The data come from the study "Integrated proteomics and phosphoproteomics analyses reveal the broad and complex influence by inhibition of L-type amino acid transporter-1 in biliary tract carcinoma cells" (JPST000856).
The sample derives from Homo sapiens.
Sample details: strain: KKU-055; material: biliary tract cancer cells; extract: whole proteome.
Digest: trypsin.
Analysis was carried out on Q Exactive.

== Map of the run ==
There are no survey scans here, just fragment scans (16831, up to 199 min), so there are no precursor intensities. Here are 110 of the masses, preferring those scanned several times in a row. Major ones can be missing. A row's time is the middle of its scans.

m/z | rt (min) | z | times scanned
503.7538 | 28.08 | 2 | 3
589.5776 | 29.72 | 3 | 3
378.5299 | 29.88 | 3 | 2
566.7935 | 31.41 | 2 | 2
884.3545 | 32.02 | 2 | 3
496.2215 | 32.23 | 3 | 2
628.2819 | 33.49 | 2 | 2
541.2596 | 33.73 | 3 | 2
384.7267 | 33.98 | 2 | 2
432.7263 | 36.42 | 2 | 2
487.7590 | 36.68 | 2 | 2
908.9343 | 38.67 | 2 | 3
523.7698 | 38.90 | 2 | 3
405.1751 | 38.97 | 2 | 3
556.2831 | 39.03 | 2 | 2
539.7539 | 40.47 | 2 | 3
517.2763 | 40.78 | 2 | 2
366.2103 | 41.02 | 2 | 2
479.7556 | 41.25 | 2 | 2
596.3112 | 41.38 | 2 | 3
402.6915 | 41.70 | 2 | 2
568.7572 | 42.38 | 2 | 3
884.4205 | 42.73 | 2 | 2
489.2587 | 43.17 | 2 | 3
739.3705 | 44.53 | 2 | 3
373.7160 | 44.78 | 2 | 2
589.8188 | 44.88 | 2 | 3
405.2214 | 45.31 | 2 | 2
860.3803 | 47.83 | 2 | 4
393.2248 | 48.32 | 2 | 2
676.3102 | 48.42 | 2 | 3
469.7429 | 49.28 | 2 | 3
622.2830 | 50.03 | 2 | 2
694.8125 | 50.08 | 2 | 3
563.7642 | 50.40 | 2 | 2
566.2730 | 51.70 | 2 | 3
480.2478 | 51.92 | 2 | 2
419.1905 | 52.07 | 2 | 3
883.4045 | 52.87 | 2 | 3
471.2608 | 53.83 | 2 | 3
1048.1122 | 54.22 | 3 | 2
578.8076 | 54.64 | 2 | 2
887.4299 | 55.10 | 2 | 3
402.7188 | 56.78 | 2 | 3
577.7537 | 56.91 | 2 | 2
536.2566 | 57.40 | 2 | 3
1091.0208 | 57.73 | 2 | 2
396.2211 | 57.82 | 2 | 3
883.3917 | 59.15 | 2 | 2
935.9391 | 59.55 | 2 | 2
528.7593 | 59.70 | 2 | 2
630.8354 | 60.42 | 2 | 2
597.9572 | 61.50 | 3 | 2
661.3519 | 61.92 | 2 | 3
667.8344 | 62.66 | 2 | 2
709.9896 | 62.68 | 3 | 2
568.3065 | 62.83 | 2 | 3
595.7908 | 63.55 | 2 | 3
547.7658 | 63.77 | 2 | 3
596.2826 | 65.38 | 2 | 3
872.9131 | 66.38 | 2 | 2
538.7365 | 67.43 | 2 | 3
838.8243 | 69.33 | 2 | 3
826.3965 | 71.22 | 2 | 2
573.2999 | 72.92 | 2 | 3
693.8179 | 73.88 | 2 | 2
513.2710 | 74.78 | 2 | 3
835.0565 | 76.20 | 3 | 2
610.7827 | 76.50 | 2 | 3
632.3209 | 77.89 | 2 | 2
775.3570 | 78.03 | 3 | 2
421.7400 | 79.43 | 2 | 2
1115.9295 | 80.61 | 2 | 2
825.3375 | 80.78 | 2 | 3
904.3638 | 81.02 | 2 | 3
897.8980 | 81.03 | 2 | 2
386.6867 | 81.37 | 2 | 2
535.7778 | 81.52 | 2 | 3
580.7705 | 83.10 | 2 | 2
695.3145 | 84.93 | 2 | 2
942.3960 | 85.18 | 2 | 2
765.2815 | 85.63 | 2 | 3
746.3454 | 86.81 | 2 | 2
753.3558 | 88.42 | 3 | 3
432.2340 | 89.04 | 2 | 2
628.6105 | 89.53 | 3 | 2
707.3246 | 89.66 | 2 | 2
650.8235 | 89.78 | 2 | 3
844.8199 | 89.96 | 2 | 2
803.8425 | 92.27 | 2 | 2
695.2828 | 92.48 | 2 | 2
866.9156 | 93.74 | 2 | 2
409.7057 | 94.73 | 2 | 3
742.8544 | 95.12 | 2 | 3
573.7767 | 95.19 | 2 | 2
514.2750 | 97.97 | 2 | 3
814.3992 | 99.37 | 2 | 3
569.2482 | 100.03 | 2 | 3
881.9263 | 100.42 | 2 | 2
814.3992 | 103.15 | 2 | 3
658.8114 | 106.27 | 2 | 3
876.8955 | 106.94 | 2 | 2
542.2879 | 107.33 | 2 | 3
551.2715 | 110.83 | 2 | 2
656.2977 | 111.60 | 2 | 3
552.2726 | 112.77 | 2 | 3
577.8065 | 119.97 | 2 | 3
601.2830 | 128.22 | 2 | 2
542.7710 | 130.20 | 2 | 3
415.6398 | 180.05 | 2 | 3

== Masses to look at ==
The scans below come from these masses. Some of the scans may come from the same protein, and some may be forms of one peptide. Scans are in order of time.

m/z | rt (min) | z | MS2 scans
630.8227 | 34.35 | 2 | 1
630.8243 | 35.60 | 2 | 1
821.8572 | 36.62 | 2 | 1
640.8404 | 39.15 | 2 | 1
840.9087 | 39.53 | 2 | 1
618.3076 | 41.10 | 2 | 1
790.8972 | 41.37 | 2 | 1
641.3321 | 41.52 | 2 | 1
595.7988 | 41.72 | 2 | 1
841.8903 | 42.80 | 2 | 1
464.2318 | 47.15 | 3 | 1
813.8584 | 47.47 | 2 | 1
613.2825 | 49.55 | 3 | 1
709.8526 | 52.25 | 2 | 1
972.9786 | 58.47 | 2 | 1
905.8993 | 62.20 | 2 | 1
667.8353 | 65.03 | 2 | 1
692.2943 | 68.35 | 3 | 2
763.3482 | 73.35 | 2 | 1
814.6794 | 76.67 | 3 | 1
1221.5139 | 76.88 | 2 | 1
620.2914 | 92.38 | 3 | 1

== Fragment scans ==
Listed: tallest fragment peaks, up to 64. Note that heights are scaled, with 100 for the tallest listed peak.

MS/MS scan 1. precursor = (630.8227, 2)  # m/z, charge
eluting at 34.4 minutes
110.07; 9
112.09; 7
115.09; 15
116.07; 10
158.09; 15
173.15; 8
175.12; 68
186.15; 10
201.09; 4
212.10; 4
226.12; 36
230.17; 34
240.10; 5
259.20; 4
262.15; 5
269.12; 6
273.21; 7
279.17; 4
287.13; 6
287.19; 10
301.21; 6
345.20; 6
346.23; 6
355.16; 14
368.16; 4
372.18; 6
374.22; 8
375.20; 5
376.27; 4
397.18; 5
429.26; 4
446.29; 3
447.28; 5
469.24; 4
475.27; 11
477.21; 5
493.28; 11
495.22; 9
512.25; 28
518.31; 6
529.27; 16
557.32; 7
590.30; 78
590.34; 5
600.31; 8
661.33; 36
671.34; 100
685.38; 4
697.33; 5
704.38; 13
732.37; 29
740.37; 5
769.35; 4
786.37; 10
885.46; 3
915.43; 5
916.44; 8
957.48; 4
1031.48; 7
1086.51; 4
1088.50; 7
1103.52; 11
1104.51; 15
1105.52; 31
Fragment annotation: [(175.12, "y1+ +R"), (529.27, "y4+ +PQE"), (600.31, "y5+ +A"), (671.34, "y6+ +A"), (786.37, "y7+ +N[Deamidated]"), (287.19, "b1+ +[TMT6plex]-G"), (374.22, "b2+ +S"), (475.27, "b3+ +T"), (590.30, "b4+ +N[Deamidated]"), (661.33, "b5+ +A"), (732.37, "b6+ +A"), (957.48, "b8+ +PQ"), (158.09, "y1-NH3+"), (287.13, "y2-NH3+"), (512.25, "y4-NH3+"), (769.35, "y7-NH3+"), (259.20, "a1+"), (346.23, "a2+"), (447.28, "a3+"), (704.38, "a6+"), (226.12, "internal PQ"), (355.16, "internal PQE"), (112.09, "R-NH3 immonium"), (230.17, "whole tag")]
Sequence: [TMT6plex]-GSTN[Deamidated]AAPQER
Estimated probability: 99%
Next best: none
From: Protein TASOR (TASOR, Q9UK61)

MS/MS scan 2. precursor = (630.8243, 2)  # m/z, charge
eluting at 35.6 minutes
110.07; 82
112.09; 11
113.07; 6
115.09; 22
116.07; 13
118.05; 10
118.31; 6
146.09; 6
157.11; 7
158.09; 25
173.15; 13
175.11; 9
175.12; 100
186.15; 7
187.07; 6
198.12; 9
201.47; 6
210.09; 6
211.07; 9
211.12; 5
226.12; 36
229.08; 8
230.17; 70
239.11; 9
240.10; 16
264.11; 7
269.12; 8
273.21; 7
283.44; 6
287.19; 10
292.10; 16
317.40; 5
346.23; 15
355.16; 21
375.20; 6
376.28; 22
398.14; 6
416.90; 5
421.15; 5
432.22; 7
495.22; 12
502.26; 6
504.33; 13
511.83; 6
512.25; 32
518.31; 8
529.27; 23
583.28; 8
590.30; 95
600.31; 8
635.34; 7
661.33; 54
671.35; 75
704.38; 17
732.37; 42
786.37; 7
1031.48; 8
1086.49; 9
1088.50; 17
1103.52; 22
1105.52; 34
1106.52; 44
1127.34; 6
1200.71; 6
Same precursor as scan 1. Recurring here: scan 1's b4+, b5+, b6+, y1+, y4+, y5+, y6+ and y7+.
Fragment annotation: [(175.12, "y1+ +R"), (432.22, "y3+ +QE"), (529.27, "y4+ +P"), (600.31, "y5+ +A"), (671.35, "y6+ +A"), (786.37, "y7+ +N[Deamidated]"), (287.19, "b1+ +[TMT6plex]-G"), (590.30, "b4+ +STN[Deamidated]"), (661.33, "b5+ +A"), (732.37, "b6+ +A"), (157.11, "y1-H2O+"), (158.09, "y1-NH3+"), (512.25, "y4-NH3+"), (583.28, "y5-NH3+"), (346.23, "a2+"), (704.38, "a6+"), (187.07, "internal N[Deamidated]A"), (198.12, "internal PQ-CO"), (226.12, "internal PQ"), (355.16, "internal PQE"), (112.09, "R-NH3 immonium"), (230.17, "whole tag")]
Sequence: [TMT6plex]-GSTN[Deamidated]AAPQER
Estimated probability: 99%
Next best: none
From: Protein TASOR (TASOR, Q9UK61)

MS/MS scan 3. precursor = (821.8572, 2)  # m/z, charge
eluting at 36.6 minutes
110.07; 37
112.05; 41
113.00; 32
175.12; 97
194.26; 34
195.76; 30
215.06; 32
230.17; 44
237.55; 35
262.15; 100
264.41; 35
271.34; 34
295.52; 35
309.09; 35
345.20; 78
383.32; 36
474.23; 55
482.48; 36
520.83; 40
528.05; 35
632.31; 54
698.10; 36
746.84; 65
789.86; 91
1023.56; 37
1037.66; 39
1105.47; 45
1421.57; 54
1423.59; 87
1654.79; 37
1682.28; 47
Fragment annotation: [(175.12, "y1+ +R"), (262.15, "y2+ +S"), (345.20, "b1+ +[TMT6plex]-D"), (474.23, "b2+ +E"), (632.31, "b4+ +GT"), (1105.47, "b8+"), (789.86, "precursor-CH4SO++"), (230.17, "whole tag")]
Sequence: [TMT6plex]-DEGTSQEEM[Oxidation]ESR
Estimated probability: 99%
Next best: none
From: Sestrin-2 (SESN2, P58004)

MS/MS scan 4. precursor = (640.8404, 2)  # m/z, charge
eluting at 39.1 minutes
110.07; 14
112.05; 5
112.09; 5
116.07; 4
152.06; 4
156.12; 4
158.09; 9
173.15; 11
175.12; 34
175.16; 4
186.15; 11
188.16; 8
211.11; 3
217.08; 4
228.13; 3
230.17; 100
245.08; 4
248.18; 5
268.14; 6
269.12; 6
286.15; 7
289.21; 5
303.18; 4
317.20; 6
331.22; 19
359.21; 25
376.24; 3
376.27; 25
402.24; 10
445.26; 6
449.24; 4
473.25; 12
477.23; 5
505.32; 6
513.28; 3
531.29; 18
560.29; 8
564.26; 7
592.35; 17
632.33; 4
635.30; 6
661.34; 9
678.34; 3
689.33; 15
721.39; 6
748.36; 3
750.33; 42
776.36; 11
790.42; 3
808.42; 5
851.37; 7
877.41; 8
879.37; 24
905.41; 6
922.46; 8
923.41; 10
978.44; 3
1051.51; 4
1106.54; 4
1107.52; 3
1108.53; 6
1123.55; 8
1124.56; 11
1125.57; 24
Fragment annotation: [(376.27, "y1+ +K[TMT6plex]"), (505.32, "y2+ +E"), (592.35, "y3+ +S"), (721.39, "y4+ +E"), (808.42, "y5+ +S"), (922.46, "y6+ +N"), (359.21, "b1+ +[TMT6plex]-E"), (473.25, "b2+ +N"), (560.29, "b3+ +S"), (689.33, "b4+ +E"), (776.36, "b5+ +S"), (905.41, "b6+ +E"), (790.42, "y5-H2O+"), (331.22, "a1+"), (445.26, "a2+"), (661.34, "a4+"), (748.36, "a5+"), (877.41, "a6+"), (632.33, "precursor-NH3++"), (230.17, "whole tag")]
Sequence: [TMT6plex]-ENSESEK[TMT6plex]
Estimated probability: 99%
Next best: none
From: Peptidyl-prolyl cis-trans isomerase G (PPIG, Q13427)

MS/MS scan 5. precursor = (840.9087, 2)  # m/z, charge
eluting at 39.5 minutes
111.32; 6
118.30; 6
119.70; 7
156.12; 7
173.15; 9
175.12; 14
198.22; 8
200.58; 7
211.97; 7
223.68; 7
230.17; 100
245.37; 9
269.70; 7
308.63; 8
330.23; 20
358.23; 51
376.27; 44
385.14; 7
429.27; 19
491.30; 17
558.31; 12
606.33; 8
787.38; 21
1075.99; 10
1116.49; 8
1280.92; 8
Fragment annotation: [(376.27, "y1+ +K[TMT6plex]"), (491.30, "y2+ +D"), (606.33, "y3+ +D"), (358.23, "b1+ +[TMT6plex]-Q"), (429.27, "b2+ +A"), (558.31, "b3+ +E"), (787.38, "b5+ +ND"), (330.23, "a1+"), (230.17, "whole tag")]
Sequence: [TMT6plex]-QAENDSSNDDK[TMT6plex]
Estimated probability: 99%
Next best: none
From: Serrate RNA effector molecule homolog (SRRT, Q9BXP5)

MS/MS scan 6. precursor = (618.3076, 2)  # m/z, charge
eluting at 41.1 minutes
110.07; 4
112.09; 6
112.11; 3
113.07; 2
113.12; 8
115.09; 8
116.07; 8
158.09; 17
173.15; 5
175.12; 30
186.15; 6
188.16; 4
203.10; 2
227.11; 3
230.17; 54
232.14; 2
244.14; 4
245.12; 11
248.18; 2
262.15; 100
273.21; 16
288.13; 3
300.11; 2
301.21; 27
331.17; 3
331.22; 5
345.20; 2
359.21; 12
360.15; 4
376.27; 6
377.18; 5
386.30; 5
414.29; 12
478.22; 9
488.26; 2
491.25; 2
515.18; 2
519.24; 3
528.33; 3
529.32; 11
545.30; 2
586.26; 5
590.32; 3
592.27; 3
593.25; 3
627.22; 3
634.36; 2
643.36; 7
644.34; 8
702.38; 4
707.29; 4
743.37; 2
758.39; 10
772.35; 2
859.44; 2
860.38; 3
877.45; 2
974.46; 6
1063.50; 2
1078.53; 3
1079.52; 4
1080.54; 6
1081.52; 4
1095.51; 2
Fragment annotation: [(175.12, "y1+ +R"), (262.15, "y2+ +S"), (377.18, "y3+ +N[Deamidated]"), (478.22, "y4+ +T"), (592.27, "y5+ +N"), (707.29, "y6+ +D"), (301.21, "b1+ +[TMT6plex]-A"), (414.29, "b2+ +I"), (529.32, "b3+ +N[Deamidated]"), (644.34, "b4+ +D"), (758.39, "b5+ +N"), (859.44, "b6+ +T"), (974.46, "b7+ +N[Deamidated]"), (158.09, "y1-NH3+"), (244.14, "y2-H2O+"), (245.12, "y2-NH3+"), (360.15, "y3-NH3+"), (273.21, "a1+"), (386.30, "a2+"), (112.09, "R-NH3 immonium"), (230.17, "whole tag")]
Sequence: [TMT6plex]-AIN[Deamidated]DNTN[Deamidated]SR
Estimated probability: 90%
Next best: [TMT6plex]-AINDN[Deamidated]TN[Deamidated]SR - 5%
From: Transmembrane emp24 domain-containing protein 2 (TMED2, Q15363)

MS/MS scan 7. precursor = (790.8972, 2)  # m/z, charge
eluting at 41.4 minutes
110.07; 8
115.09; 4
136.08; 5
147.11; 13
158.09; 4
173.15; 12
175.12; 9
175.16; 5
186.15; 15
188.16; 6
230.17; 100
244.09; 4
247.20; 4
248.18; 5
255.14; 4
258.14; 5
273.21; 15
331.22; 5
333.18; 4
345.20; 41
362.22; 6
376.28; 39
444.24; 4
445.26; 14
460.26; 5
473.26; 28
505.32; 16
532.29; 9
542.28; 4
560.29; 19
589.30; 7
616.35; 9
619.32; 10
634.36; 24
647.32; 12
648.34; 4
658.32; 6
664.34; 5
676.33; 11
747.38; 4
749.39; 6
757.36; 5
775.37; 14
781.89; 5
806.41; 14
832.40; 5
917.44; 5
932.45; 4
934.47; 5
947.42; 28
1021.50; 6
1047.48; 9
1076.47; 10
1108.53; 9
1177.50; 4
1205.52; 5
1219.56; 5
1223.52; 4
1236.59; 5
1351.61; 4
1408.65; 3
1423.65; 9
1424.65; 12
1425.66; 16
Fragment annotation: [(376.28, "y1+ +K[TMT6plex]"), (505.32, "y2+ +E"), (634.36, "y3+ +E"), (749.39, "y4+ +D"), (806.41, "y5+ +G"), (934.47, "y6+ +Q"), (1021.50, "y7+ +S"), (1108.53, "y8+ +S"), (1236.59, "y9+ +Q"), (345.20, "b1+ +[TMT6plex]-D"), (473.26, "b2+ +Q"), (560.29, "b3+ +S"), (647.32, "b4+ +S"), (775.37, "b5+ +Q"), (832.40, "b6+ +G"), (947.42, "b7+ +D"), (1076.47, "b8+ +E"), (1205.52, "b9+ +E"), (616.35, "y3-H2O+"), (917.44, "y6-NH3+"), (1219.56, "y9-NH3+"), (542.28, "b3-H2O+"), (757.36, "b5-H2O+"), (445.26, "a2+"), (532.29, "a3+"), (619.32, "a4+"), (747.38, "a5+"), (781.89, "precursor-H2O++"), (230.17, "whole tag")]
Sequence: [TMT6plex]-DQSSQGDEEK[TMT6plex]
Estimated probability: 99%
Next best: none
From: KN motif and ankyrin repeat domain-containing protein 4 (KANK4, Q5T7N3)

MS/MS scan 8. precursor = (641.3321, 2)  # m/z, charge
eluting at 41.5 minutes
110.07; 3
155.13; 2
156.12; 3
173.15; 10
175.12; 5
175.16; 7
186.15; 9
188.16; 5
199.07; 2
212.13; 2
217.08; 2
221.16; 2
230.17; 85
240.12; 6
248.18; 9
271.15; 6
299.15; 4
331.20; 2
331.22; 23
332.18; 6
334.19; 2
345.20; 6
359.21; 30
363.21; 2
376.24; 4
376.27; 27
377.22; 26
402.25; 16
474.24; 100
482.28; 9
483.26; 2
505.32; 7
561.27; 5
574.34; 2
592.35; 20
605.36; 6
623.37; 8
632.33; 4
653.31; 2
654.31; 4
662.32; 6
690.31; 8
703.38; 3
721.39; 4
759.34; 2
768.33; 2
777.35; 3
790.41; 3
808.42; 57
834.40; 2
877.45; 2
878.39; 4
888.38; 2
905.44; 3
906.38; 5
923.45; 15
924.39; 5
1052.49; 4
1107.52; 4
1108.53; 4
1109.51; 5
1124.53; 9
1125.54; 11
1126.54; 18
Compared with scan 4, this peptide measures about 0.98 Da heavier. The peaks in common include that scan's b1+, y1+, y2+, y3+, y4+ and y5+. Shifted by that mass: that scan's b2+ to 474.24, b3+ to 561.27, b4+ to 690.31, b5+ to 777.35, b6+ to 906.38.
Fragment annotation: [(376.27, "y1+ +K[TMT6plex]"), (505.32, "y2+ +E"), (592.35, "y3+ +S"), (721.39, "y4+ +E"), (808.42, "y5+ +S"), (923.45, "y6+ +N[Deamidated]"), (359.21, "b1+ +[TMT6plex]-E"), (474.24, "b2+ +N[Deamidated]"), (561.27, "b3+ +S"), (690.31, "b4+ +E"), (777.35, "b5+ +S"), (906.38, "b6+ +E"), (574.34, "y3-H2O+"), (703.38, "y4-H2O+"), (790.41, "y5-H2O+"), (905.44, "y6-H2O+"), (759.34, "b5-H2O+"), (888.38, "b6-H2O+"), (331.22, "a1+"), (662.32, "a4+"), (878.39, "a6+"), (632.33, "precursor-H2O++"), (199.07, "internal SE-H2O"), (217.08, "internal SE"), (230.17, "whole tag")]
Sequence: [TMT6plex]-EN[Deamidated]SESEK[TMT6plex]
Estimated probability: 99%
Next best: none
From: Peptidyl-prolyl cis-trans isomerase G (PPIG, Q13427)

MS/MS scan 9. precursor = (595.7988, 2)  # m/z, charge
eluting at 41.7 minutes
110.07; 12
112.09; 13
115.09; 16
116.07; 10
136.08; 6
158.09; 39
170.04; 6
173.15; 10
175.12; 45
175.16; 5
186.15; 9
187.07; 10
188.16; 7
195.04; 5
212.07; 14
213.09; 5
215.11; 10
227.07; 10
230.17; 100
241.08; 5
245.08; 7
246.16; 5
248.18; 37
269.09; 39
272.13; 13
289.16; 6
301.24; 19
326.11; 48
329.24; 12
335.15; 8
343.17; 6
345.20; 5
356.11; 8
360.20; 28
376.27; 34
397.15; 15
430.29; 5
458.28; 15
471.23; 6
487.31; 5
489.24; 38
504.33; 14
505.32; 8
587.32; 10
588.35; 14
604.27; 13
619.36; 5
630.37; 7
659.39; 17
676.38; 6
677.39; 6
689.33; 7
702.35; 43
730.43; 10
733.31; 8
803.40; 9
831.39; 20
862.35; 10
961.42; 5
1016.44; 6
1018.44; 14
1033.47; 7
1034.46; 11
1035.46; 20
Fragment annotation: [(175.12, "y1+ +R"), (289.16, "y3+ +GG"), (360.20, "y4+ +A"), (489.24, "y5+ +E"), (604.27, "y6+ +D"), (733.31, "y7+ +E"), (862.35, "y8+ +E"), (329.24, "b1+ +[TMT6plex]-V"), (458.28, "b2+ +E"), (587.32, "b3+ +E"), (702.35, "b4+ +D"), (831.39, "b5+ +E"), (158.09, "y1-NH3+"), (215.11, "y2-NH3+"), (272.13, "y3-NH3+"), (343.17, "y4-NH3+"), (471.23, "y5-H2O+"), (301.24, "a1+"), (430.29, "a2+"), (803.40, "a5+"), (112.09, "R-NH3 immonium"), (230.17, "whole tag")]
Sequence: [TMT6plex]-VEEDEAGGR
Estimated probability: 99%
Next best: none
From: Ubiquitin recognition factor in ER-associated degradation protein 1 (UFD1, Q92890)

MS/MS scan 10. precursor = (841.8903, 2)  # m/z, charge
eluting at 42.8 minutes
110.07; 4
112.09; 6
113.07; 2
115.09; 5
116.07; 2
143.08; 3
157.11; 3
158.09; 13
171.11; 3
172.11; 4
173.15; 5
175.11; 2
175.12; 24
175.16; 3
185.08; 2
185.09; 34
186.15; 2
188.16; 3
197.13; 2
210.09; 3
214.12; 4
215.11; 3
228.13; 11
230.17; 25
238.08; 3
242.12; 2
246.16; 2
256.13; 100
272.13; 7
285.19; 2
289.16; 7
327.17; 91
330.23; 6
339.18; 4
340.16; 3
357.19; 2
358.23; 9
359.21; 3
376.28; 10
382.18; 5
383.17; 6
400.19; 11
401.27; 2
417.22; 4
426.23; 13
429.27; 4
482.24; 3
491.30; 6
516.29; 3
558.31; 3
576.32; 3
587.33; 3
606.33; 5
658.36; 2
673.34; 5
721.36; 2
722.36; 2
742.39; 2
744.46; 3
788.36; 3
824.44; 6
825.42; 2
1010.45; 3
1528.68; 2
Relative to scan 5, this peptide measures about 1.96 Da heavier. Shared peaks include that scan's b1+, b2+, b3+, y1+, y2+ and y3+.
Fragment annotation: [(376.28, "y1+ +K[TMT6plex]"), (491.30, "y2+ +D"), (606.33, "y3+ +D"), (721.36, "y4+ +N[Deamidated]"), (1010.45, "y7+ +DSS"), (358.23, "b1+ +[TMT6plex]-Q"), (429.27, "b2+ +A"), (558.31, "b3+ +E"), (673.34, "b4+ +N[Deamidated]"), (788.36, "b5+ +D"), (330.23, "a1+"), (401.27, "a2+"), (230.17, "whole tag")]
Sequence: [TMT6plex]-QAEN[Deamidated]DSSN[Deamidated]DDK[TMT6plex]
Estimated probability: 90%
Next best: none
From: Serrate RNA effector molecule homolog (SRRT, Q9BXP5)

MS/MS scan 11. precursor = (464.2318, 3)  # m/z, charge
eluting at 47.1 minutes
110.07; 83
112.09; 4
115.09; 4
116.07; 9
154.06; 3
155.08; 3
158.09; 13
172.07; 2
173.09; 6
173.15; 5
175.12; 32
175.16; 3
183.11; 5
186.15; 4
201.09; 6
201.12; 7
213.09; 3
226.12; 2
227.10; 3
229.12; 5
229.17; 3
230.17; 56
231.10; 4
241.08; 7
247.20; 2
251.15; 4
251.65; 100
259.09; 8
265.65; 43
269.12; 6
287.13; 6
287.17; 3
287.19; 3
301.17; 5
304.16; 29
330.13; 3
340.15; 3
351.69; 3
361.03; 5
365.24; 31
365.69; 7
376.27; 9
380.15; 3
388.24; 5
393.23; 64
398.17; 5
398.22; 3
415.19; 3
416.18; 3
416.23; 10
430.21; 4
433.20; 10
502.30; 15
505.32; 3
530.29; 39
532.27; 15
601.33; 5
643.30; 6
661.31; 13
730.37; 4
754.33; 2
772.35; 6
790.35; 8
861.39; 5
Fragment annotation: [(175.12, "y1+ +R"), (304.16, "y2+ +E"), (433.20, "y3+ +E"), (532.27, "y4+ +V"), (661.31, "y5+ +E"), (790.35, "y6+ +E"), (861.39, "y7+ +A"), (393.23, "b1+ +[TMT6plex]-Y"), (530.29, "b2+ +H"), (265.65, "b2++"), (601.33, "b3+ +A"), (301.17, "b3++"), (730.37, "b4+ +E"), (365.69, "b4++"), (430.21, "b5++ +E"), (158.09, "y1-NH3+"), (287.13, "y2-NH3+"), (415.19, "y3-H2O+"), (416.18, "y3-NH3+"), (643.30, "y5-H2O+"), (772.35, "y6-H2O+"), (365.24, "a1+"), (502.30, "a2+"), (173.09, "internal AE-CO"), (201.09, "internal AE"), (201.12, "internal EV-CO"), (229.12, "internal EV"), (231.10, "internal EE-CO"), (241.08, "internal EE-H2O"), (259.09, "internal EE"), (330.13, "internal AEE"), (110.07, "H immonium"), (112.09, "R-NH3 immonium"), (230.17, "whole tag")]
Sequence: [TMT6plex]-YHAEEVEER
Estimated probability: 99%
Next best: none
From: Zinc finger CCHC domain-containing protein 8 (ZCCHC8, Q6NZY4)

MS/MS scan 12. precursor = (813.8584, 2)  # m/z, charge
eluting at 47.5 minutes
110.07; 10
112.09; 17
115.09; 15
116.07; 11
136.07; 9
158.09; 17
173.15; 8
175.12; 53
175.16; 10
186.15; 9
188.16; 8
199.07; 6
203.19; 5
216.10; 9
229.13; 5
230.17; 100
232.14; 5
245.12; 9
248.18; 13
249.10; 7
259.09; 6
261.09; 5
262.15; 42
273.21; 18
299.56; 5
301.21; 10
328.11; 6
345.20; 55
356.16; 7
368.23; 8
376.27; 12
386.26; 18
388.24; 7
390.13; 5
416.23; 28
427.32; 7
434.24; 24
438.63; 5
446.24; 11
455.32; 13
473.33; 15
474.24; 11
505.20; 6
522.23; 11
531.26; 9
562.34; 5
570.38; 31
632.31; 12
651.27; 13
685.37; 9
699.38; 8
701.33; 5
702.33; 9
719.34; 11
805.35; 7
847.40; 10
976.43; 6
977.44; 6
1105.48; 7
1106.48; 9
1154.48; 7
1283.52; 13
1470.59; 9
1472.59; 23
Relative to scan 3, this peptide measures about 16.00 Da lighter. Recurring here: that scan's b1+, b2+, b4+, b8+, y1+ and y2+.
Fragment annotation: [(175.12, "y1+ +R"), (262.15, "y2+ +S"), (522.23, "y4+ +ME"), (651.27, "y5+ +E"), (345.20, "b1+ +[TMT6plex]-D"), (474.24, "b2+ +E"), (531.26, "b3+ +G"), (632.31, "b4+ +T"), (719.34, "b5+ +S"), (847.40, "b6+ +Q"), (976.43, "b7+ +E"), (1105.48, "b8+ +E"), (158.09, "y1-NH3+"), (245.12, "y2-NH3+"), (505.20, "y4-NH3+"), (701.33, "b5-H2O+"), (446.24, "a2+"), (805.35, "precursor-NH3++"), (390.13, "internal EEM"), (112.09, "R-NH3 immonium"), (230.17, "whole tag"), (977.44, "b7+ iso1"), (1106.48, "b8+ iso1")]
Sequence: [TMT6plex]-DEGTSQEEMESR
Estimated probability: 99%
Next best: none
From: Sestrin-2 (SESN2, P58004)

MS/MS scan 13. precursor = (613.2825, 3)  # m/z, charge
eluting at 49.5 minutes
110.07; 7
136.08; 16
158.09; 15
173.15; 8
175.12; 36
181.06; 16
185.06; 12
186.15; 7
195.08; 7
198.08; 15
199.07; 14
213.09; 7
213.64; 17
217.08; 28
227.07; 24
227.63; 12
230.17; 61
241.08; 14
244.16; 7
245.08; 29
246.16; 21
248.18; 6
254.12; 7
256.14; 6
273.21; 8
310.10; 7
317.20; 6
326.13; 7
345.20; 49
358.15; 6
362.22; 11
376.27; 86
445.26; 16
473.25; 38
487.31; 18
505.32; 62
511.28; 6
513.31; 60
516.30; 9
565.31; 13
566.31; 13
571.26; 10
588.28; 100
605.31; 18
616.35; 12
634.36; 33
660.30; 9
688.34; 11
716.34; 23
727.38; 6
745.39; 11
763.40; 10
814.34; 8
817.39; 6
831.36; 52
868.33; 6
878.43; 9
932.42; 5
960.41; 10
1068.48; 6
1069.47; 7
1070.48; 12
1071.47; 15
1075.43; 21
Fragment annotation: [(376.27, "y1+ +K[TMT6plex]"), (505.32, "y2+ +E"), (634.36, "y3+ +E"), (763.40, "y4+ +E"), (878.43, "y5+ +D"), (345.20, "b1+ +[TMT6plex]-D"), (473.25, "b2+ +Q"), (588.28, "b3+ +D"), (716.34, "b4+ +Q"), (831.36, "b5+ +D"), (960.41, "b6+ +E"), (1075.43, "b7+ +D"), (487.31, "y2-H2O+"), (244.16, "y2-H2O++"), (616.35, "y3-H2O+"), (745.39, "y4-H2O+"), (571.26, "b3-NH3+"), (814.34, "b5-NH3+"), (317.20, "a1+"), (445.26, "a2+"), (688.34, "a4+"), (932.42, "a6+"), (217.08, "internal DE-CO"), (227.07, "internal DE-H2O"), (245.08, "internal DE"), (230.17, "whole tag")]
Sequence: [TMT6plex]-DQDQDEDEEEK[TMT6plex]
Estimated probability: 99%
Next best: none
From: General transcription factor IIF subunit 1 (GTF2F1, P35269)

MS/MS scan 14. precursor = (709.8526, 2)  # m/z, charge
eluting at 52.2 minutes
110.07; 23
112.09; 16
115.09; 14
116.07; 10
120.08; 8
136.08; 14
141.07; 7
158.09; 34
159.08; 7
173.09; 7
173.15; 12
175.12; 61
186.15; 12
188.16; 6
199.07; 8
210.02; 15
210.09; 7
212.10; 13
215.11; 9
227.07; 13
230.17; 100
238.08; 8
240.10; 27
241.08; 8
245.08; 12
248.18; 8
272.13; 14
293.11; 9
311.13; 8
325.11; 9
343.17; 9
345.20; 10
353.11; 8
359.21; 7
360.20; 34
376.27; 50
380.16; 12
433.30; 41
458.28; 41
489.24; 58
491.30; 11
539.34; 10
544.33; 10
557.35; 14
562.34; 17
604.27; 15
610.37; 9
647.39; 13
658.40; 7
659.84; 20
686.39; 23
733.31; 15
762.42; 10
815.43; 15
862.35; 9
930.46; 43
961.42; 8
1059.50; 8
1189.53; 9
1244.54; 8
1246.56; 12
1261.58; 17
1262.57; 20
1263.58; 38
Compared with scan 9, this peptide measures about 228.11 Da heavier. The peaks in common include that scan's y1+, y4+, y5+, y6+, y7+ and y8+. Shifted by that mass: scan 9's b1+ to 557.35 (b2+ here), b2+ to 686.39 (b3+ here), b3+ to 815.43 (b4+ here), b4+ to 930.46 (b5+ here), b5+ to 1059.50 (b6+ here).
Fragment annotation: [(175.12, "y1+ +R"), (360.20, "y4+ +AGG"), (489.24, "y5+ +E"), (604.27, "y6+ +D"), (733.31, "y7+ +E"), (862.35, "y8+ +E"), (961.42, "y9+ +V"), (458.28, "b1+ +[TMT6plex]-K[Succinyl]"), (557.35, "b2+ +V"), (686.39, "b3+ +E"), (815.43, "b4+ +E"), (930.46, "b5+ +D"), (1059.50, "b6+ +E"), (158.09, "y1-NH3+"), (215.11, "y2-NH3+"), (272.13, "y3-NH3+"), (343.17, "y4-NH3+"), (539.34, "b2-H2O+"), (658.40, "a3+"), (112.09, "R-NH3 immonium"), (230.17, "whole tag")]
Sequence: [TMT6plex]-K[Succinyl]VEEDEAGGR
Estimated probability: 90%
Next best: none
From: Ubiquitin recognition factor in ER-associated degradation protein 1 (UFD1, Q92890)

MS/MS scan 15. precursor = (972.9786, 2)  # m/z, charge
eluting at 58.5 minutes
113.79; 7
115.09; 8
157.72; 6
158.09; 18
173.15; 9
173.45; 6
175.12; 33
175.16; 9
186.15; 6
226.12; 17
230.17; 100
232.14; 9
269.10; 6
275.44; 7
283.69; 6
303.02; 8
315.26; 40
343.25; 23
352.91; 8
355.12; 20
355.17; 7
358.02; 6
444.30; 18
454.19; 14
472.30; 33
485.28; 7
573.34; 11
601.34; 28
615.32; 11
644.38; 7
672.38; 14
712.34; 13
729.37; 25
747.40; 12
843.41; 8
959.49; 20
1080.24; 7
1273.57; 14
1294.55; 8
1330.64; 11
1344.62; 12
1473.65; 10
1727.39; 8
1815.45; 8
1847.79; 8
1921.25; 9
Fragment annotation: [(175.12, "y1+ +R"), (615.32, "y6+"), (729.37, "y8+ +GG"), (1273.57, "y13+"), (1344.62, "y14+ +A"), (1473.65, "y15+ +E"), (343.25, "b1+ +[TMT6plex]-I"), (472.30, "b2+ +E"), (601.34, "b3+ +E"), (672.38, "b4+ +A"), (959.49, "b7+ +GTE"), (1330.64, "b11+"), (158.09, "y1-NH3+"), (712.34, "y8-NH3+"), (315.26, "a1+"), (444.30, "a2+"), (573.34, "a3+"), (644.38, "a4+"), (226.12, "internal PQ"), (230.17, "whole tag")]
Sequence: [TMT6plex]-IEEAGTEQEGGPQGGTR
Estimated probability: 99%
Next best: none
From: KN motif and ankyrin repeat domain-containing protein 4 (KANK4, Q5T7N3)

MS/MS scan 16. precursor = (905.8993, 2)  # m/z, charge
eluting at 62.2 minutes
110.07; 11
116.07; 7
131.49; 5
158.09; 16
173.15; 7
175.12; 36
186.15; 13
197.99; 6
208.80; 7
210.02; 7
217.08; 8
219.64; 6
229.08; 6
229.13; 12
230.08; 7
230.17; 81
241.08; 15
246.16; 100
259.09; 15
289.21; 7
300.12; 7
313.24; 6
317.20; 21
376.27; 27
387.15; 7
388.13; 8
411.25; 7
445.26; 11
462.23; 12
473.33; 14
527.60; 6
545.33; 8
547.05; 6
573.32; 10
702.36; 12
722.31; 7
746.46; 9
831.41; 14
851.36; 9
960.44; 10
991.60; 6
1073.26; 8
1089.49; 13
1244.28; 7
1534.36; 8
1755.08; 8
Fragment annotation: [(175.12, "y1+ +R"), (246.16, "y2+ +A"), (462.23, "y4+ +TD"), (722.31, "y6+ +ME"), (851.36, "y7+ +E"), (317.20, "b1+ +[TMT6plex]-S"), (445.26, "b2+ +Q"), (573.32, "b3+ +Q"), (702.36, "b4+ +E"), (831.41, "b5+ +E"), (960.44, "b6+ +E"), (1089.49, "b7+ +E"), (158.09, "y1-NH3+"), (229.13, "y2-NH3+"), (289.21, "a1+"), (545.33, "a3+"), (217.08, "internal TD"), (241.08, "internal EE-H2O"), (259.09, "internal EE"), (387.15, "internal QEE"), (388.13, "internal EEE"), (230.17, "whole tag")]
Sequence: [TMT6plex]-SQQEEEEMETDAR
Estimated probability: 99%
Next best: none
From: Splicing factor 3B subunit 2 (SF3B2, Q13435)

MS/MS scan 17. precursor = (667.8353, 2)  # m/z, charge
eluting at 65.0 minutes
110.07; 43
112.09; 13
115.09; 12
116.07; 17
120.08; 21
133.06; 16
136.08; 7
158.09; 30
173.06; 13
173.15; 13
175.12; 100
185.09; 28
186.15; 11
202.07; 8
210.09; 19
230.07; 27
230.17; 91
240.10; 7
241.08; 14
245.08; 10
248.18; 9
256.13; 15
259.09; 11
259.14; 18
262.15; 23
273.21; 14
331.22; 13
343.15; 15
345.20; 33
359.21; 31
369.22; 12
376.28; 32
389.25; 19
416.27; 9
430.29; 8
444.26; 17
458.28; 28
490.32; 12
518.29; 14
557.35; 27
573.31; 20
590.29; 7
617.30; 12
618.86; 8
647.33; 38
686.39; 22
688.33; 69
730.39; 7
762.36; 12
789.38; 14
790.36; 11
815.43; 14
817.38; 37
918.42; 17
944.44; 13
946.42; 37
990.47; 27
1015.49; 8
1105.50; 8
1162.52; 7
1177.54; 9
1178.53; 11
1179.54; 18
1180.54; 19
Fragment annotation: [(175.12, "y1+ +R"), (389.25, "y3+ +LT"), (518.29, "y4+ +E"), (647.33, "y5+ +E"), (762.36, "y6+ +D"), (990.47, "y8+ +VE"), (345.20, "b1+ +[TMT6plex]-D"), (444.26, "b2+ +V"), (573.31, "b3+ +E"), (688.33, "b4+ +D"), (817.38, "b5+ +E"), (946.42, "b6+ +E"), (158.09, "y1-NH3+"), (259.14, "y2-NH3+"), (416.27, "a2+"), (789.38, "a5+"), (918.42, "a6+"), (112.09, "R-NH3 immonium"), (230.17, "whole tag")]
Sequence: [TMT6plex]-DVEDEELTR
Estimated probability: 99%
Next best: none
From: RNA-binding protein 45 (RBM45, Q8IUH3)

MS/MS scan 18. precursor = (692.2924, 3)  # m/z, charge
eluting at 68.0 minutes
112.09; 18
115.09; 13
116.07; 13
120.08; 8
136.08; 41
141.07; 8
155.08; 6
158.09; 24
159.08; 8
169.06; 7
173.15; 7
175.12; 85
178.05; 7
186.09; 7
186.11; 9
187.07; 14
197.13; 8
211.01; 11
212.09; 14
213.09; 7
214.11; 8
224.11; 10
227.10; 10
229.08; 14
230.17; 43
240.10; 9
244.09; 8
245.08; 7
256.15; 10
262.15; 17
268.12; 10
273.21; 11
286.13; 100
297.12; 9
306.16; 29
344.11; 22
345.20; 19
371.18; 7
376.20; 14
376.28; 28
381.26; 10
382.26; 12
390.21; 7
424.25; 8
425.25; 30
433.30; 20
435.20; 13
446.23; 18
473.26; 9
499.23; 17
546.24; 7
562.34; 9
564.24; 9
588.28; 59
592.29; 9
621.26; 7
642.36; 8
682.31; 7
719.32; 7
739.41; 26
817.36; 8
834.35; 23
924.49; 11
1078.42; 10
Fragment annotation: [(175.12, "y1+ +R"), (435.20, "y3+ +ME"), (564.24, "y4+ +E"), (499.23, "y7++ +YNR"), (621.26, "y9++ +ED"), (345.20, "b1+ +[TMT6plex]-D"), (473.26, "b2+ +Q"), (588.28, "b3+ +D"), (719.32, "b4+ +M"), (834.35, "b5+ +D"), (1078.42, "b7+ +ED"), (158.09, "y1-NH3+"), (546.24, "y4-H2O+"), (817.36, "y6-NH3+"), (112.09, "R-NH3 immonium"), (136.08, "Y immonium"), (230.17, "whole tag")]
Sequence: [TMT6plex]-DQDMDEDYNREMER
Estimated probability: 99%
Next best: none
From: YLP motif-containing protein 1 (YLPM1, P49750)

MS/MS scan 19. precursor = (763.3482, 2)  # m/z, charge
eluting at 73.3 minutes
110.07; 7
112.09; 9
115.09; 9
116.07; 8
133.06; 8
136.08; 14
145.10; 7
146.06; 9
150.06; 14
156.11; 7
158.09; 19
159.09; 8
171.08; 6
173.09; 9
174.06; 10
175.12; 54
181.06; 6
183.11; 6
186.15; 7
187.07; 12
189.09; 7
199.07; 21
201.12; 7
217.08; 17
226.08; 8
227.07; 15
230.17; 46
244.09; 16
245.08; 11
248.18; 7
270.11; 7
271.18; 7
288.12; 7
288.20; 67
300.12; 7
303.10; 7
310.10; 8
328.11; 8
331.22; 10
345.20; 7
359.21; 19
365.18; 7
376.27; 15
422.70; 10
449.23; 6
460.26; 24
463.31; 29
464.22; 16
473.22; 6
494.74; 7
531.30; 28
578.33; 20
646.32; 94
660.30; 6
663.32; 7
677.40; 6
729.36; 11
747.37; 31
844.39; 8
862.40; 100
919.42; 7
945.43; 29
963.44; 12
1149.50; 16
Fragment annotation: [(150.06, "y1+ +M"), (359.21, "b1+ +[TMT6plex]-E"), (460.26, "b2+ +T"), (531.30, "b3+ +A"), (646.32, "b4+ +D"), (747.37, "b5+ +T"), (862.40, "b6+ +D"), (963.44, "b7+ +T"), (1149.50, "b9+ +AD"), (729.36, "b5-H2O+"), (844.39, "b6-H2O+"), (945.43, "b7-H2O+"), (331.22, "a1+"), (270.11, "internal TAD-H2O"), (288.12, "internal TAD"), (230.17, "whole tag")]
Sequence: [TMT6plex]-ETADTDTADQVM
Estimated probability: 99%
Next best: none
From: Alpha-actinin-1 (ACTN1, P12814)

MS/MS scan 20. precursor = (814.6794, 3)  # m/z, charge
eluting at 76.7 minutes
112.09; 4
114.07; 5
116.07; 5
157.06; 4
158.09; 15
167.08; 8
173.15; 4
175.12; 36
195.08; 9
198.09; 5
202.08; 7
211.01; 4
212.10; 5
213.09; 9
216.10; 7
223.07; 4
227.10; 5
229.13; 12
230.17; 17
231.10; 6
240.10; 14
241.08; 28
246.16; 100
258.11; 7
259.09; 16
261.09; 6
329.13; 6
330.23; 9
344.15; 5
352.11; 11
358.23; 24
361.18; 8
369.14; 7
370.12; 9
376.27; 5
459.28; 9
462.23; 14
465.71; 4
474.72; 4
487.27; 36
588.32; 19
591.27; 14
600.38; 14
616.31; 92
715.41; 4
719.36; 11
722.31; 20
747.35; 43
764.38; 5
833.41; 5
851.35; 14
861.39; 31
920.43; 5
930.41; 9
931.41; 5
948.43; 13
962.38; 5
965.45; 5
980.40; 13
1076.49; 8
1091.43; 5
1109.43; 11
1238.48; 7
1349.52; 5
Compared with scan 16, the neutral mass is about 631.23 Da heavier. The peaks in common include scan 16's y1+, y2+, y4+, y6+ and y7+. Moved by the same mass: that scan's b1+ to 948.43 (b6+ here), b2+ to 1076.49 (b7+ here).
Fragment annotation: [(175.12, "y1+ +R"), (246.16, "y2+ +A"), (361.18, "y3+ +D"), (462.23, "y4+ +T"), (591.27, "y5+ +E"), (722.31, "y6+ +M"), (851.35, "y7+ +E"), (980.40, "y8+ +E"), (1109.43, "y9+ +E"), (1238.48, "y10+ +E"), (358.23, "b1+ +[TMT6plex]-Q"), (487.27, "b2+ +E"), (616.31, "b3+ +E"), (747.35, "b4+ +M"), (861.39, "b5+ +N"), (948.43, "b6+ +S"), (1076.49, "b7+ +Q"), (158.09, "y1-NH3+"), (229.13, "y2-NH3+"), (344.15, "y3-NH3+"), (962.38, "y8-H2O+"), (1091.43, "y9-H2O+"), (1349.52, "y11-NH3+"), (930.41, "b6-H2O+"), (931.41, "b6-NH3+"), (330.23, "a1+"), (459.28, "a2+"), (588.32, "a3+"), (719.36, "a4+"), (920.43, "a6+"), (198.09, "internal SQ-H2O"), (202.08, "internal NS"), (213.09, "internal ET-H2O"), (216.10, "internal SQ"), (231.10, "internal ET"), (240.10, "internal QE-H2O"), (241.08, "internal EE-H2O"), (258.11, "internal QE"), (259.09, "internal EE"), (261.09, "internal EM"), (112.09, "R-NH3 immonium"), (230.17, "whole tag")]
Sequence: [TMT6plex]-QEEMNSQQEEEEMETDAR
Estimated probability: 99%
Next best: none
From: Splicing factor 3B subunit 2 (SF3B2, Q13435)

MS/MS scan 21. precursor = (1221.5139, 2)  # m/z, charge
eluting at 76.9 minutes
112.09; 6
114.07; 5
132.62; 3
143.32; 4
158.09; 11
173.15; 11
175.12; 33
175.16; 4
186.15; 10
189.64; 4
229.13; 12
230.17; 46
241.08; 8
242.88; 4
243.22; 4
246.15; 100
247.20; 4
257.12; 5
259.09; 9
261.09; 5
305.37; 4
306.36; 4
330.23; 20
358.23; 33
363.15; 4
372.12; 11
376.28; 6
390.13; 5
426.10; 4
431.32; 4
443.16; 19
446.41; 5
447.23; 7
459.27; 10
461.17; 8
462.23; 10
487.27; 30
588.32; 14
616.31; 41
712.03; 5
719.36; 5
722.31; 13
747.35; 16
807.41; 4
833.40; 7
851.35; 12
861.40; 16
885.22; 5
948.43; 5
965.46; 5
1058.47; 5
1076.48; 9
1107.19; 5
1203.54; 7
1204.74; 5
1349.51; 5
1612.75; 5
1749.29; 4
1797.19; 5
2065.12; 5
Same neutral mass as scan 20, in a different charge state and at about the same time. The peaks in common include that scan's b5+, b6+, b7+, y1+, y2+, y4+, y6+ and y7+.
Fragment annotation: [(175.12, "y1+ +R"), (246.15, "y2+ +A"), (462.23, "y4+ +TD"), (722.31, "y6+ +ME"), (851.35, "y7+ +E"), (358.23, "b1+ +[TMT6plex]-Q"), (487.27, "b2+ +E"), (616.31, "b3+ +E"), (747.35, "b4+ +M"), (861.40, "b5+ +N"), (948.43, "b6+ +S"), (1076.48, "b7+ +Q"), (158.09, "y1-NH3+"), (229.13, "y2-NH3+"), (1349.51, "y11-NH3+"), (1058.47, "b7-H2O+"), (330.23, "a1+"), (459.27, "a2+"), (588.32, "a3+"), (719.36, "a4+"), (833.40, "a5+"), (241.08, "internal EE-H2O"), (257.12, "internal QQ"), (259.09, "internal EE"), (261.09, "internal EM"), (372.12, "internal EEM-H2O"), (390.13, "internal EEM"), (112.09, "R-NH3 immonium"), (230.17, "whole tag")]
Sequence: [TMT6plex]-QEEMNSQQEEEEMETDAR
Estimated probability: 99%
Next best: none
From: Splicing factor 3B subunit 2 (SF3B2, Q13435)

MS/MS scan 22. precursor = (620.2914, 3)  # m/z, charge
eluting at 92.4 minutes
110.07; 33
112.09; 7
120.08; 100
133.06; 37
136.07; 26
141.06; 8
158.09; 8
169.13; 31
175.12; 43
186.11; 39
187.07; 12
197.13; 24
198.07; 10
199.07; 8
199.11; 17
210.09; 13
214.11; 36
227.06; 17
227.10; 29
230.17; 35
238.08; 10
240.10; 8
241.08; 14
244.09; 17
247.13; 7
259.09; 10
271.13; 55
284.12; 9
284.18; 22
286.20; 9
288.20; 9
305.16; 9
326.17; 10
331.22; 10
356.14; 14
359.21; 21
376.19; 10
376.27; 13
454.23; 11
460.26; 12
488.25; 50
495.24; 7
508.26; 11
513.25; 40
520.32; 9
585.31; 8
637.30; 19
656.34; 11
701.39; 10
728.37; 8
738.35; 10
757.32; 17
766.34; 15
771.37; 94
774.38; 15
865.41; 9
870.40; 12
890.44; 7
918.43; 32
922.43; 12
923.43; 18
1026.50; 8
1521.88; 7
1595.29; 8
Fragment annotation: [(133.06, "y1+ +N"), (359.21, "b1+ +[TMT6plex]-E"), (488.25, "b2+ +E"), (585.31, "b3+ +P"), (656.34, "b4+ +A"), (771.37, "b5+ +D"), (918.43, "b6+ +F"), (244.09, "y2-H2O+"), (331.22, "a1+"), (460.26, "a2+"), (890.44, "a6+"), (284.12, "internal PAD"), (326.17, "internal PVE"), (356.14, "internal PEE"), (454.23, "internal PVEQ"), (120.08, "F immonium"), (230.17, "whole tag")]
Sequence: [TMT6plex]-EEPADFPVEQPEEN
Estimated probability: 75%
Next best: none
From: DBIRD complex subunit ZNF326 (ZNF326, Q5BKZ1), if the peptide is right

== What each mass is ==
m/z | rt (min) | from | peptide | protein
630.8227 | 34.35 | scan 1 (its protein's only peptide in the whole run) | [TMT6plex]-GSTN[Deamidated]AAPQER | TASOR (rests on one peptide)
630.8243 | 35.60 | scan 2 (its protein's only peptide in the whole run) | [TMT6plex]-GSTN[Deamidated]AAPQER | TASOR (rests on one peptide)
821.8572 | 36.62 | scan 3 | [TMT6plex]-DEGTSQEEM[Oxidation]ESR | SESN2
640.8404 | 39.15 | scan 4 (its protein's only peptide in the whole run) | [TMT6plex]-ENSESEK[TMT6plex] | PPIG (rests on one peptide)
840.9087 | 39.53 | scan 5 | [TMT6plex]-QAENDSSNDDK[TMT6plex] | SRRT
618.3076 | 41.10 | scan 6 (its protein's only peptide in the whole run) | [TMT6plex]-AIN[Deamidated]DNTN[Deamidated]SR (site uncertain) | TMED2 (rests on one peptide)
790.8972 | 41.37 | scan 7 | [TMT6plex]-DQSSQGDEEK[TMT6plex] | KANK4
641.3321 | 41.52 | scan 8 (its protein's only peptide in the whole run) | [TMT6plex]-EN[Deamidated]SESEK[TMT6plex] | PPIG (rests on one peptide)
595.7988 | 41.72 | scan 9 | [TMT6plex]-VEEDEAGGR | UFD1
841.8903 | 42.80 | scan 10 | [TMT6plex]-QAEN[Deamidated]DSSN[Deamidated]DDK[TMT6plex] | SRRT
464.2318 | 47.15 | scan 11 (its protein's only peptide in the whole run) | [TMT6plex]-YHAEEVEER | ZCCHC8 (rests on one peptide)
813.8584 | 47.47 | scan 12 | [TMT6plex]-DEGTSQEEMESR | SESN2
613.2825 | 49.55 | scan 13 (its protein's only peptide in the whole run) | [TMT6plex]-DQDQDEDEEEK[TMT6plex] | GTF2F1 (rests on one peptide)
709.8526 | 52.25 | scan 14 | [TMT6plex]-K[Succinyl]VEEDEAGGR | UFD1
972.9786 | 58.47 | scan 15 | [TMT6plex]-IEEAGTEQEGGPQGGTR | KANK4
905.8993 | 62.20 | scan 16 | [TMT6plex]-SQQEEEEMETDAR | SF3B2
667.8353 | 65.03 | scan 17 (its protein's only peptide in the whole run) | [TMT6plex]-DVEDEELTR | RBM45 (rests on one peptide)
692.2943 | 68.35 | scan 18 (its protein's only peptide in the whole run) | [TMT6plex]-DQDMDEDYNREMER | YLPM1 (rests on one peptide)
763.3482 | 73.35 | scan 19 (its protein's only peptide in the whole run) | [TMT6plex]-ETADTDTADQVM | ACTN1 (rests on one peptide)
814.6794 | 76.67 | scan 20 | [TMT6plex]-QEEMNSQQEEEEMETDAR | SF3B2
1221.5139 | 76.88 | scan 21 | [TMT6plex]-QEEMNSQQEEEEMETDAR | SF3B2
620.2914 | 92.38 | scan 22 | [TMT6plex]-EEPADFPVEQPEEN (uncertain) | ZNF326, if the peptide is right

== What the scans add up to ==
- Scans 7 and 15: 2 peptides of KN motif and ankyrin repeat domain-containing protein 4 (KANK4, Q5T7N3). These scans cover residues 8-17 and 501-517 of its 995 residues.
- Scans 9 and 14: 2 peptides of Ubiquitin recognition factor in ER-associated degradation protein 1 (UFD1, Q92890). These scans cover residues 280-289 of its 307 residues.
- Scans 16, 20 and 21: 2 peptides of Splicing factor 3B subunit 2 (SF3B2, Q13435). These scans cover residues 284-301 of its 895 residues.